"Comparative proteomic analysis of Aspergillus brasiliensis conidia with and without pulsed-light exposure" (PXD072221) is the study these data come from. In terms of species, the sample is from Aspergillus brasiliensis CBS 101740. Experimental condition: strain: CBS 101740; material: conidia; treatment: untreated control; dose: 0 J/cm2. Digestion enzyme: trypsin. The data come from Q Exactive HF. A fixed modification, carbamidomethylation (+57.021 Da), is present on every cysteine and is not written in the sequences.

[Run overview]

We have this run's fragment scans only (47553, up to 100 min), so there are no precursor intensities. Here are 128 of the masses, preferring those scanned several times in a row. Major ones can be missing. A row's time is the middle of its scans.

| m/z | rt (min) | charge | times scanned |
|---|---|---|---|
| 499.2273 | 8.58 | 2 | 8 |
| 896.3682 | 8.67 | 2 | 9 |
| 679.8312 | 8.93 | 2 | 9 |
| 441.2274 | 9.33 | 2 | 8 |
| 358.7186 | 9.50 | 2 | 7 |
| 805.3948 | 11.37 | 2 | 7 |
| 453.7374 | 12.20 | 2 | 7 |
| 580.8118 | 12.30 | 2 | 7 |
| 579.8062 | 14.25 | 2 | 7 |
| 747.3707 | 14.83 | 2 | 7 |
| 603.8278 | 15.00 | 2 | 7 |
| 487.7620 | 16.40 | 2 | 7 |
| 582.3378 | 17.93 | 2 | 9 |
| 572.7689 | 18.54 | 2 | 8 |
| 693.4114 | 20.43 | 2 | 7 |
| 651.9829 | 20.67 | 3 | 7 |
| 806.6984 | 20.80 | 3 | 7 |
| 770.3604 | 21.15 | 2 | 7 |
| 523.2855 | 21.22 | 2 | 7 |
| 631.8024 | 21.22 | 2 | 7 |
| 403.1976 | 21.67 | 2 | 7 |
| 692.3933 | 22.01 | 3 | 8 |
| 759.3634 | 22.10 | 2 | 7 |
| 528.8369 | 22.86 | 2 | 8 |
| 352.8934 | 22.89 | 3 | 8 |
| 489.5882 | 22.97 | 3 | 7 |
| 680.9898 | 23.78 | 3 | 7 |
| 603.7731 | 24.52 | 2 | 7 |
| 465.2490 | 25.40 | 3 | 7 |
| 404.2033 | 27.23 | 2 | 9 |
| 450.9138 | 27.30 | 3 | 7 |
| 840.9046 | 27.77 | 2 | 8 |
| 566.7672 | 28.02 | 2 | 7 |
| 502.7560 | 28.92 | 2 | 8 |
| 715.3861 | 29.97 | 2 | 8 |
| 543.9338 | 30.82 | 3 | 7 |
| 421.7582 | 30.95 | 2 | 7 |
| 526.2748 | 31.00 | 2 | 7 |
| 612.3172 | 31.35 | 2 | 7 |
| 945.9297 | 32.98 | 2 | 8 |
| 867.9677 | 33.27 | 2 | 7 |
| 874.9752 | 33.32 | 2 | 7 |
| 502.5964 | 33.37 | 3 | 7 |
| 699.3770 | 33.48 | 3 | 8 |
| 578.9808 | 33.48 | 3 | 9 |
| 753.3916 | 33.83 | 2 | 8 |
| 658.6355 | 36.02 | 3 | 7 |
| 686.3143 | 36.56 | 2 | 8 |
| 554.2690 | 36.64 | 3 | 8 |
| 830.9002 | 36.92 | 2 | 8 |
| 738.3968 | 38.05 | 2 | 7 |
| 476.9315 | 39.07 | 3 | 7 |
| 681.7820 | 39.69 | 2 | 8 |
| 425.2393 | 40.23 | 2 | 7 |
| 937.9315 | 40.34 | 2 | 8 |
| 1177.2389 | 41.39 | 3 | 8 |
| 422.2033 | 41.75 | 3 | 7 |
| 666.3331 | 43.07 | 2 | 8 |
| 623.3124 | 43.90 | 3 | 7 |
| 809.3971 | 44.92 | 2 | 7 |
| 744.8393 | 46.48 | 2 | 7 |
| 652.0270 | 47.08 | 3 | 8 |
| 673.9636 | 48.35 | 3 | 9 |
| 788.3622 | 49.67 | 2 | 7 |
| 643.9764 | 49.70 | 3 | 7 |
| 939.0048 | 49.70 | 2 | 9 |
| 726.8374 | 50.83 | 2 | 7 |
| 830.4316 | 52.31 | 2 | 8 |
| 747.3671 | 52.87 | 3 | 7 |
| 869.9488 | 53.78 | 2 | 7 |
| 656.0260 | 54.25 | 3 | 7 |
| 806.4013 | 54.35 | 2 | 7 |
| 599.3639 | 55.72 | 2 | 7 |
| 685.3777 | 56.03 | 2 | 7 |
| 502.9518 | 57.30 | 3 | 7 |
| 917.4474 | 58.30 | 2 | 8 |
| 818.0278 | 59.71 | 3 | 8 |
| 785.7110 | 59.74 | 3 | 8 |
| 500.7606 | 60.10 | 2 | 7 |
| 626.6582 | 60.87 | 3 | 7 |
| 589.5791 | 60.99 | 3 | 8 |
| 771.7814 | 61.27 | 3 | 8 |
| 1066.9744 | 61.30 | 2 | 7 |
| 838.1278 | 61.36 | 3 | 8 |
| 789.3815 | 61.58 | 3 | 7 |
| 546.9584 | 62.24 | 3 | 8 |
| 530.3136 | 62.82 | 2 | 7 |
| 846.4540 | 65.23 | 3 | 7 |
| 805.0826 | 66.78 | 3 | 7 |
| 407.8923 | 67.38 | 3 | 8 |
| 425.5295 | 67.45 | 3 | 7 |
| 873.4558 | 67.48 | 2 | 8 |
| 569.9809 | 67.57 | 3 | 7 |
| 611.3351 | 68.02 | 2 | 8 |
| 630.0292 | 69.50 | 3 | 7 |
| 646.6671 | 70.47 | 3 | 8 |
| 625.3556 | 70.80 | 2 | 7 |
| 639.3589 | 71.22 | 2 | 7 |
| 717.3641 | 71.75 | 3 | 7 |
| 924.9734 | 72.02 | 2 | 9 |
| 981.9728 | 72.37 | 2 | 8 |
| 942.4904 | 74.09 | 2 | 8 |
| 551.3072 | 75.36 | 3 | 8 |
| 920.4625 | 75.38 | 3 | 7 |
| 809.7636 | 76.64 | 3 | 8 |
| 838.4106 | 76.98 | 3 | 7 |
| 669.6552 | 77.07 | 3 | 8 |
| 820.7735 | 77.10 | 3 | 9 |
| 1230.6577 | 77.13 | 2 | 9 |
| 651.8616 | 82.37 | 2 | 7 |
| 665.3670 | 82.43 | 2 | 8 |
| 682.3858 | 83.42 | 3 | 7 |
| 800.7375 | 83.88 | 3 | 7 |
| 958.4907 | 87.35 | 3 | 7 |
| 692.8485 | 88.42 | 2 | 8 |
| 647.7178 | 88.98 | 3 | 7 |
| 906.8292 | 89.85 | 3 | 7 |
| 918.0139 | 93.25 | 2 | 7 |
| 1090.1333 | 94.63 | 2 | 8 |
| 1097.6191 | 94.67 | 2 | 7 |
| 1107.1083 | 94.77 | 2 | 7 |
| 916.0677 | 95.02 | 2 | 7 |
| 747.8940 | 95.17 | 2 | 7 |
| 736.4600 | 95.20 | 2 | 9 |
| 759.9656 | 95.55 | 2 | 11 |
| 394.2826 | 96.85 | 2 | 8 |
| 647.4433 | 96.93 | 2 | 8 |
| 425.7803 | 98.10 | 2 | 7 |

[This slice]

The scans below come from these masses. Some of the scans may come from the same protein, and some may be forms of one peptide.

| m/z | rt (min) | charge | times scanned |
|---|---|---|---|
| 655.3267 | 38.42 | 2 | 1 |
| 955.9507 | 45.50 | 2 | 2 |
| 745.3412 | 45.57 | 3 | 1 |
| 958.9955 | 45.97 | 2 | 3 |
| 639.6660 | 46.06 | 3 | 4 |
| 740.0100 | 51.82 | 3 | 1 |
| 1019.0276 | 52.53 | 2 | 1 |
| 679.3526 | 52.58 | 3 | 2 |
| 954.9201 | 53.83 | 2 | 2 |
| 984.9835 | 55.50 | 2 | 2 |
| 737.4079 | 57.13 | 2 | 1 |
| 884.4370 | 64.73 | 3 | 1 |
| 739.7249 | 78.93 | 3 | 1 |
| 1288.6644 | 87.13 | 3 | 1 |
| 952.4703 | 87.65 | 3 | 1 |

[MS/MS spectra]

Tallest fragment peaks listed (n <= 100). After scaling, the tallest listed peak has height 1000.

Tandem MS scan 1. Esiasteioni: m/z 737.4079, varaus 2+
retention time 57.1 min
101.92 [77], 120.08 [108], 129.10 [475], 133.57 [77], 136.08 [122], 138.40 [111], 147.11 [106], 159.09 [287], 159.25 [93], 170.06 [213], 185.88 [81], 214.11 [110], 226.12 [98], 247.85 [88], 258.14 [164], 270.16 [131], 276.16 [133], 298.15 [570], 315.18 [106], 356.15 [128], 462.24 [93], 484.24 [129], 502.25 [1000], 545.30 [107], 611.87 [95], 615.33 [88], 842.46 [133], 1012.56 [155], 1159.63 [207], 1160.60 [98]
Call: WKFGIQVIPEEK [99%]
Protein: Catalase (ASPBRDRAFT_35995, A0A1L9UYS1)
Peaks accounted for:
y4: 502.25
b2-NH3: 298.15
y1-H2O: 129.10
immonium W: 159.09
y10: 1159.63
y2-H2O: 258.14
y9: 1012.56
y7: 842.46
y2: 276.16
y4-H2O: 484.24
internal PEE: 356.15
immonium F: 120.08
b2: 315.18
y1: 147.11
b3: 462.24
y5: 615.33

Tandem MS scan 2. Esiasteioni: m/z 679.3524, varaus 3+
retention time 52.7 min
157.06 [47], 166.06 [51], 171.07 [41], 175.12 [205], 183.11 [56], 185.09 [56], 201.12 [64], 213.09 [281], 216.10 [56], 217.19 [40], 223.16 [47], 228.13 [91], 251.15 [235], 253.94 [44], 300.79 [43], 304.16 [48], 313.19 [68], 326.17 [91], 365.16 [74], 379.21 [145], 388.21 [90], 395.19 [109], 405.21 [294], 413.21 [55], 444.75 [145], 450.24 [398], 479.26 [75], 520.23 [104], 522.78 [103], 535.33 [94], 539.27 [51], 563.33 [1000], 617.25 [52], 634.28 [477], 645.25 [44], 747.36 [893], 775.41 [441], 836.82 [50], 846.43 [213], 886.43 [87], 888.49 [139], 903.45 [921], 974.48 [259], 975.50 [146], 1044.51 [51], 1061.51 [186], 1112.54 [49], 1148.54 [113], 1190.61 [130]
Call: LHQAIPDLSSAGVLNDTER [99%]
Protein: Catalase (ASPBRDRAFT_35995, A0A1L9UYS1)
Peaks accounted for:
b5: 563.33
y8: 903.45
y6: 747.36
y5: 634.28
b7: 775.41
b4: 450.24
y3: 405.21
internal PD: 213.09
y9: 974.48
b2: 251.15
y7: 846.43
y1: 175.12
y10: 1061.51
b3: 379.21
b8++: 444.75
b8: 888.49
b12: 1190.61
y11: 1148.54
y4: 520.23
b10-H2O++: 522.78
a5: 535.33
internal IPD: 326.17
internal LN: 228.13
b7++: 388.21
y8-NH3: 886.43
b9-H2O++: 479.26
internal QAI: 313.19
internal LS: 201.12
internal LS-H2O: 183.11
internal SAG: 216.10
internal PD-CO: 185.09
internal PDLS: 413.21
y5-NH3: 617.25
y2: 304.16
a2: 223.16

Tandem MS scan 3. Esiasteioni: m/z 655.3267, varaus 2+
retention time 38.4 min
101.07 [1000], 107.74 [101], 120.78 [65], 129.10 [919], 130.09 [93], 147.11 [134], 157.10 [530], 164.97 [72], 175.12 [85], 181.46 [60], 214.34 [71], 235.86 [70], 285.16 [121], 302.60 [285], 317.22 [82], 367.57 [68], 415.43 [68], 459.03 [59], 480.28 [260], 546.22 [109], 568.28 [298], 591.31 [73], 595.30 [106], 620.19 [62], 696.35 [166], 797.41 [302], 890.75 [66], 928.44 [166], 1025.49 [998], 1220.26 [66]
Call: GVQPMTTDYGIK [99%]
Protein: Catalase (ASPBRDRAFT_35995, A0A1L9UYS1)
Peaks accounted for:
immonium Q: 101.07
y9: 1025.49
a2: 129.10
b2: 157.10
y7: 797.41
y10-H2O++: 568.28
y4: 480.28
y8: 928.44
y6: 696.35
y1: 147.11
b3: 285.16
internal PMTTD: 546.22
y5: 595.30
y1-NH3: 130.09
y3: 317.22

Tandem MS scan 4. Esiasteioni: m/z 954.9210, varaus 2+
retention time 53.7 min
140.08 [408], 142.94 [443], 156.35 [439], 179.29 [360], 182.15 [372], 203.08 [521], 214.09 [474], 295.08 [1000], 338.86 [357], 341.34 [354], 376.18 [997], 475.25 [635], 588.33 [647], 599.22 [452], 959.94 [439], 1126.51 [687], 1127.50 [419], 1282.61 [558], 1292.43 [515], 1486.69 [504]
Call: M(ox)M(ox)QGFGVNTYCLVNDK [90%]
Protein: Catalase (ASPBRDRAFT_35995, A0A1L9UYS1)
Peaks accounted for:
b2: 295.08
y3: 376.18
y9: 1126.51
y5: 588.33
y4: 475.25
y11: 1282.61
y13: 1486.69

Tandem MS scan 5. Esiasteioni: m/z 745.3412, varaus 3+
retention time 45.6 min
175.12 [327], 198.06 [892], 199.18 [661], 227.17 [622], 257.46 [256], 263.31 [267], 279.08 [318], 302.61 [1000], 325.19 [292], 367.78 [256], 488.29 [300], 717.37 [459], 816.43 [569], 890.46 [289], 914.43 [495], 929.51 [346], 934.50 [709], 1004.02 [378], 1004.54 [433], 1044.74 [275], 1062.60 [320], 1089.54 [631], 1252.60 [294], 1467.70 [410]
Call: M(ox)MQGFGVNTYCLVNDKGQR [60%]; or MM(ox)QGFGVNTYCLVNDKGQR [40%]
Too few site-determining ions to place the modification firmly.
Protein: Catalase (ASPBRDRAFT_35995, A0A1L9UYS1)
Peaks accounted for, taking the likeliest candidate:
y9: 1089.54
y7: 816.43
y16++: 914.43
y6: 717.37
y12: 1467.70
y8: 929.51
y1: 175.12
b2: 279.08
y4: 488.29
y10: 1252.60

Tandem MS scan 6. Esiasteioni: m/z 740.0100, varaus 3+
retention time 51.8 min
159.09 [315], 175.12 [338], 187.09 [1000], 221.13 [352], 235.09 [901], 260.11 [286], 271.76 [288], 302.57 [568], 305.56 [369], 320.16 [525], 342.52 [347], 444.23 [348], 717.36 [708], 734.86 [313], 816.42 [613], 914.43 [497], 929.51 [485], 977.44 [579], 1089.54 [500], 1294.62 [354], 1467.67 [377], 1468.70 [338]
Call: MMQGFGVNTYCLVNDKGQR [90%]
Protein: Catalase (ASPBRDRAFT_35995, A0A1L9UYS1)
Peaks accounted for:
a2: 235.09
y6: 717.36
y7: 816.42
y9: 1089.54
y16++: 914.43
y8: 929.51
y12: 1467.67
y1: 175.12
internal MQ: 260.11

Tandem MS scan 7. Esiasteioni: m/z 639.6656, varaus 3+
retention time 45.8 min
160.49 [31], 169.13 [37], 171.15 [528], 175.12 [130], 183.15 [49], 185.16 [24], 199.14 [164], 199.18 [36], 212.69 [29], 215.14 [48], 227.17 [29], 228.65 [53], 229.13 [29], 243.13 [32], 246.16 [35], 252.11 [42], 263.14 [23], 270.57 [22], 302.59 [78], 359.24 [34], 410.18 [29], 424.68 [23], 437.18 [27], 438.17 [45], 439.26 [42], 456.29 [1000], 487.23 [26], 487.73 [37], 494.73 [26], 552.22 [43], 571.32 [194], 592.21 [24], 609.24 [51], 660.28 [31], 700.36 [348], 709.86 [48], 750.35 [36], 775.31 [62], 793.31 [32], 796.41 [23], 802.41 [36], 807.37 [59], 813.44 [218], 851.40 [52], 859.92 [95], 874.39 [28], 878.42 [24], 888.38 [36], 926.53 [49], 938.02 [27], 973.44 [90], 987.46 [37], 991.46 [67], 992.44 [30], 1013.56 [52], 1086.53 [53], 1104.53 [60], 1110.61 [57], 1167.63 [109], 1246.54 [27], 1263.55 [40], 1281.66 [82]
Call: VVDGQHNGPSLLEDPIAR [99%]
Protein: Catalase (ASPBRDRAFT_35995, A0A1L9UYS1)
Peaks accounted for:
y4: 456.29
a2: 171.15
y6: 700.36
y7: 813.44
y5: 571.32
b2: 199.14
y1: 175.12
y11: 1167.63
y16++: 859.92
b10-H2O: 973.44
y12: 1281.66
b10: 991.46
b11: 1104.53
b8: 807.37
y10: 1110.61
b11-H2O: 1086.53
y4++: 228.65
y16-NH3++: 851.40
y9: 1013.56
y8: 926.53
y13++: 709.86
internal LE-CO: 215.14
internal DGQH: 438.17
internal HN: 252.11
y4-NH3: 439.26
b7: 750.35
internal LL-CO: 199.18
y15++: 802.41
y2: 246.16
y3: 359.24
internal LE: 243.13
internal LL: 227.17
y2-NH3: 229.13
b10-H2O++: 487.23
y7-NH3: 796.41

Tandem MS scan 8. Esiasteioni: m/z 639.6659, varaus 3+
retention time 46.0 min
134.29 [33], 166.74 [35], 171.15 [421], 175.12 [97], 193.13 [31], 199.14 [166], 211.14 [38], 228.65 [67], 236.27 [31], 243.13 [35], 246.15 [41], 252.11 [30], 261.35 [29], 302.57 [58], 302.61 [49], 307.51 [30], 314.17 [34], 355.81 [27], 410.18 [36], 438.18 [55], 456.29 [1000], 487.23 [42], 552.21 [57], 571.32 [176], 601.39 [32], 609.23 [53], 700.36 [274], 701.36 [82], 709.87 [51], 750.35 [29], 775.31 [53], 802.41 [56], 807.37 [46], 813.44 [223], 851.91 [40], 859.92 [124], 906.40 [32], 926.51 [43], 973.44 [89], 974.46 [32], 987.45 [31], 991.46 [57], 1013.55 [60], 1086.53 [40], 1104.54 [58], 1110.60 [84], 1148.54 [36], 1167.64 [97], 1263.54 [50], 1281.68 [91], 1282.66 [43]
The same precursor as scan 7 and at about the same time. Shared peaks include scan 7's y8, y9, y10, y11, y12, y13++, y15++ and y16++.
Call: VVDGQHNGPSLLEDPIAR [99%]
Protein: Catalase (ASPBRDRAFT_35995, A0A1L9UYS1)
Peaks accounted for:
y4: 456.29
a2: 171.15
y6: 700.36
y7: 813.44
y5: 571.32
b2: 199.14
y16++: 859.92
y1: 175.12
y11: 1167.64
y12: 1281.68
b10-H2O: 973.44
y10: 1110.60
y13-NH3++: 701.36
y4++: 228.65
y9: 1013.55
b11: 1104.54
b10: 991.46
y15++: 802.41
y13++: 709.87
b8: 807.37
y8: 926.51
b10-H2O++: 487.23
y2: 246.15
b11-H2O: 1086.53
internal PI: 211.14
internal LE: 243.13
b3: 314.17
internal HN: 252.11
b7: 750.35

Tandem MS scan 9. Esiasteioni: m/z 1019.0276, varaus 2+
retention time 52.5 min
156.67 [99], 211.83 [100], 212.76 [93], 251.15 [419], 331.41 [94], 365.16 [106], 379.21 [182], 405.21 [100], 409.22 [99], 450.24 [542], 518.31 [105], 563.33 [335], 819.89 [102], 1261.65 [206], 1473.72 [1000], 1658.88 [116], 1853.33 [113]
Call: LHQAIPDLSSAGVLNDTER picked at isotope +1 [90%]
Protein: Catalase (ASPBRDRAFT_35995, A0A1L9UYS1)
Peaks accounted for:
y14: 1473.72
b4: 450.24
b2: 251.15
b5: 563.33
y12: 1261.65
b3: 379.21
y3: 405.21

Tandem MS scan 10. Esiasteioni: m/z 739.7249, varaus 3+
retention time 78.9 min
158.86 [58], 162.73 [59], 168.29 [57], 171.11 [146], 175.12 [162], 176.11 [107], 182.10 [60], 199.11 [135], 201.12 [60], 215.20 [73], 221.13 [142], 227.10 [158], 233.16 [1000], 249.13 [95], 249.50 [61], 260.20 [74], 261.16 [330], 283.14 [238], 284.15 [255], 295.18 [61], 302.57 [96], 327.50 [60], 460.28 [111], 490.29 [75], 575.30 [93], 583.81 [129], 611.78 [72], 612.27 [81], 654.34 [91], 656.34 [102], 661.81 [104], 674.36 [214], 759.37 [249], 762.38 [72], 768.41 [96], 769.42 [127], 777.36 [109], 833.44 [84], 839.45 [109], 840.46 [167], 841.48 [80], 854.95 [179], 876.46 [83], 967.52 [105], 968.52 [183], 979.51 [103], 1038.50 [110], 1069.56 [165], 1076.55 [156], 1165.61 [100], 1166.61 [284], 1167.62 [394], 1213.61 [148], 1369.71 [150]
Call: FIFTPELGVHSLVW(ox)DEALK [90%]
Protein: Catalase (ASPBRDRAFT_35995, A0A1L9UYS1)
Peaks accounted for:
a2: 233.16
b2: 261.16
y6-H2O: 759.37
y15++: 854.95
y9: 1076.55
y12: 1369.71
y10: 1213.61
y4: 460.28
y6: 777.36
y5: 575.30
y7: 876.46
y2: 260.20

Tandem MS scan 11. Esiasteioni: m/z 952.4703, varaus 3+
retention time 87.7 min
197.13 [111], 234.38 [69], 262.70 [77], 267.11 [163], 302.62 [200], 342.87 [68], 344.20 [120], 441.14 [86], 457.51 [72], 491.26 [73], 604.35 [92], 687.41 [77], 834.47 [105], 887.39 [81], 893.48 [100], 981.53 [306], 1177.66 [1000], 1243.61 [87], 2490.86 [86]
Call: MYTAEGNWDIVGNNIPVFFIQDAIK [60%]; or none of these [40%]
Protein: Catalase (ASPBRDRAFT_35995, A0A1L9UYS1), if the peptide is right
Peaks accounted for:
y10: 1177.66
y8: 981.53
a2: 267.11
y6++: 344.20
internal PV: 197.13
y7: 834.47
internal PVFFI: 604.35
y6: 687.41
y8++: 491.26

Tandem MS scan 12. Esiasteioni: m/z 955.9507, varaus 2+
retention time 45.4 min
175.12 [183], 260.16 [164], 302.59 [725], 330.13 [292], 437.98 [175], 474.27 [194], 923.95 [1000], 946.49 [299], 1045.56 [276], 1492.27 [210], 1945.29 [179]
Call: (ac)-ASEQFNM(ox)VTKQDDLAR [90%]
Protein: Catalase (ASPBRDRAFT_35995, A0A1L9UYS1)
Peaks accounted for:
parent-CH4SO++: 923.95
y8: 946.49
b3: 330.13
y9: 1045.56
y4: 474.27
y1: 175.12

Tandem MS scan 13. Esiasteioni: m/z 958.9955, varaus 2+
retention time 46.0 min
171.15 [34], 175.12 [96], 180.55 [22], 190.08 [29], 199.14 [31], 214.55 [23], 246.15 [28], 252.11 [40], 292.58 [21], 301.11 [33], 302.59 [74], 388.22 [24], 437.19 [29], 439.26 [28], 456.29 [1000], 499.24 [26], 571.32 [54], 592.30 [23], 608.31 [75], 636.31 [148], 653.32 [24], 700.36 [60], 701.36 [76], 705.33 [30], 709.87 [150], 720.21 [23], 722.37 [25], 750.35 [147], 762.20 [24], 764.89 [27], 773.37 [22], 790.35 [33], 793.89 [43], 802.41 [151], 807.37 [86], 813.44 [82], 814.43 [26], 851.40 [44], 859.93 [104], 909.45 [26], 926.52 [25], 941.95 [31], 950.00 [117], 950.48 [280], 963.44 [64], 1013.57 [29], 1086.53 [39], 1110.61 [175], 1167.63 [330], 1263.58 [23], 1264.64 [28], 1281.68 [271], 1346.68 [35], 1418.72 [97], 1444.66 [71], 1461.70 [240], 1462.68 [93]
The same neutral mass as scan 8, at another charge and at about the same time. Shared peaks include that scan's y8, y9, y10, y11, y12, y13++, y15++ and y16++.
Call: VVDGQHNGPSLLEDPIAR [99%]
Protein: Catalase (ASPBRDRAFT_35995, A0A1L9UYS1)
Peaks accounted for:
y4: 456.29
y11: 1167.63
parent-NH3++: 950.48
y12: 1281.68
b14: 1461.70
y10: 1110.61
y15++: 802.41
y13++: 709.87
b6: 636.31
b7: 750.35
parent-H2O++: 950.00
y16++: 859.93
y13: 1418.72
y1: 175.12
b8: 807.37
y7: 813.44
y13-NH3++: 701.36
a6: 608.31
b14-NH3: 1444.66
y6: 700.36
y5: 571.32
y16-NH3++: 851.40
y15-NH3++: 793.89
internal HN: 252.11
b11-H2O: 1086.53
b13: 1346.68
a2: 171.15
b8-NH3: 790.35
internal DGQ: 301.11
b2: 199.14
internal GQHN: 437.19
y9: 1013.57
y12-NH3: 1264.64
y2: 246.15
y4-NH3: 439.26
y14-H2O++: 764.89
y17++: 909.45
y8: 926.52

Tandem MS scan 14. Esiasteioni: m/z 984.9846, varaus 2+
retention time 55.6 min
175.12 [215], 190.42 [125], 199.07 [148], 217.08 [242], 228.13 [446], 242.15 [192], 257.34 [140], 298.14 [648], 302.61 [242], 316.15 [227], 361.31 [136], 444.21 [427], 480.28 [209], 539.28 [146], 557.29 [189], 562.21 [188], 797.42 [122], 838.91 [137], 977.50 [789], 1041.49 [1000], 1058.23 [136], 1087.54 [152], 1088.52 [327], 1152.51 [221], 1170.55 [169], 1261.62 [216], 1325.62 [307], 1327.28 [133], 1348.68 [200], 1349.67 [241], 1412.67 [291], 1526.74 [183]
Call: DTVQLSGVQPM(ox)TTDYGIK [90%]
Protein: Catalase (ASPBRDRAFT_35995, A0A1L9UYS1)
Peaks accounted for:
y9: 1041.49
y9-CH4SO: 977.50
b3-H2O: 298.14
internal VQ: 228.13
b4: 444.21
y13: 1412.67
b2: 217.08
b3: 316.15
y10-NH3: 1152.51
y4: 480.28
y13-CH4SO: 1348.68
internal QL: 242.15
b5: 557.29
internal PM(ox)TTD: 562.21
b2-H2O: 199.07
b5-H2O: 539.28

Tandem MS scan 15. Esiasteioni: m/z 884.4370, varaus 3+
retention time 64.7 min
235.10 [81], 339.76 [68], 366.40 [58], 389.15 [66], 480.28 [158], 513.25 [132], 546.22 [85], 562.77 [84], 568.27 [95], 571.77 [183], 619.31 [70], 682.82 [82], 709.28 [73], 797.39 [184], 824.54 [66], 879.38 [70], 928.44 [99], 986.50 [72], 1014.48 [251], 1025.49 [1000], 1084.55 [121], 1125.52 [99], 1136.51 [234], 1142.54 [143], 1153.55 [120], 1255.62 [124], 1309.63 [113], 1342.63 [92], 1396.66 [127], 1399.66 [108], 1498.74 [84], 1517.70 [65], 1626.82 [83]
Against scan 3, the neutral mass is about 1341.65 Da heavier. The peaks in common include that scan's y4, y7, y8 and y9. Shifted by that mass: scan 3's b2 to 1498.74 (b14 here), b3 to 1626.82 (b15 here).
Call: QDDLARDTVQLSGVQPMTTDYGIK [90%]
Protein: Catalase (ASPBRDRAFT_35995, A0A1L9UYS1)
Peaks accounted for:
y9: 1025.49
b9: 1014.48
y10-NH3: 1136.51
y7: 797.39
b10++: 571.77
y4: 480.28
b10: 1142.54
y9++: 513.25
y13: 1396.66
b11: 1255.62
y10: 1153.55
y12: 1309.63
b13: 1399.66
b10-NH3: 1125.52
y8: 928.44
y10-H2O++: 568.27
b12: 1342.63
internal PMTTD: 546.22
b14: 1498.74
b10-H2O++: 562.77
b15: 1626.82
internal PMTTDY: 709.28
b11-H2O++: 619.31

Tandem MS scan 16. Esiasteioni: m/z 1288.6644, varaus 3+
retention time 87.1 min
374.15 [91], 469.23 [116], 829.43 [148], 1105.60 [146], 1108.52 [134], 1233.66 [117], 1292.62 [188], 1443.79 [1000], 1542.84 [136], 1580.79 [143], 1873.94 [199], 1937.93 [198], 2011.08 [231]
Call: KNDFEFDIQDATKLWPEELVPIQYIGQLELNR picked at isotope +2 [55%]; or none of these [45%]
Protein: Catalase (ASPBRDRAFT_35995, A0A1L9UYS1), if the peptide is right
Peaks accounted for:
y12: 1443.79
y17: 2011.08
y9: 1105.60
y13: 1542.84
y10: 1233.66
internal PEEL: 469.23

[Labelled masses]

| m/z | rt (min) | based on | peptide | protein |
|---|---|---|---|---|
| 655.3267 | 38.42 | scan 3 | GVQPMTTDYGIK | Catalase (A0A1L9UYS1) |
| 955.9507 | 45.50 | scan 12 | (ac)-ASEQFNM(ox)VTKQDDLAR | Catalase (A0A1L9UYS1) |
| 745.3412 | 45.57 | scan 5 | M(ox)MQGFGVNTYCLVNDKGQR (site uncertain) | Catalase (A0A1L9UYS1) |
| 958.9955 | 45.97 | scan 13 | VVDGQHNGPSLLEDPIAR | Catalase (A0A1L9UYS1) |
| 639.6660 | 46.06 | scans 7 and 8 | VVDGQHNGPSLLEDPIAR | Catalase (A0A1L9UYS1) |
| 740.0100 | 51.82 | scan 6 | MMQGFGVNTYCLVNDKGQR | Catalase (A0A1L9UYS1) |
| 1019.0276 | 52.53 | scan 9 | LHQAIPDLSSAGVLNDTER picked at isotope +1 | Catalase (A0A1L9UYS1) |
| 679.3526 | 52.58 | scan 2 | LHQAIPDLSSAGVLNDTER | Catalase (A0A1L9UYS1) |
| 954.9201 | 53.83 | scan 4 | M(ox)M(ox)QGFGVNTYCLVNDK | Catalase (A0A1L9UYS1) |
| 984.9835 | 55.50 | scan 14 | DTVQLSGVQPM(ox)TTDYGIK | Catalase (A0A1L9UYS1) |
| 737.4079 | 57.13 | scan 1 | WKFGIQVIPEEK | Catalase (A0A1L9UYS1) |
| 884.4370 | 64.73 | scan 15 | QDDLARDTVQLSGVQPMTTDYGIK | Catalase (A0A1L9UYS1) |
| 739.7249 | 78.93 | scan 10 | FIFTPELGVHSLVW(ox)DEALK | Catalase (A0A1L9UYS1) |
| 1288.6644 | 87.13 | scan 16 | KNDFEFDIQDATKLWPEELVPIQYIGQLELNR picked at isotope +2 (uncertain) | Catalase (A0A1L9UYS1), if the peptide is right |
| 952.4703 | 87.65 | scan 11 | MYTAEGNWDIVGNNIPVFFIQDAIK (uncertain) | Catalase (A0A1L9UYS1), if the peptide is right |

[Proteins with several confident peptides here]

- Scans 1, 2, 3, 4, 5, 6, 7, 8, 9, 10, 12, 13, 14 and 15: 10 peptides of Catalase (ASPBRDRAFT_35995, A0A1L9UYS1). These scans cover residues 2-35, 45-62, 91-109, 219-237, 242-260 and 285-296 of its 723 residues. Scans 11 and 16 may belong here too.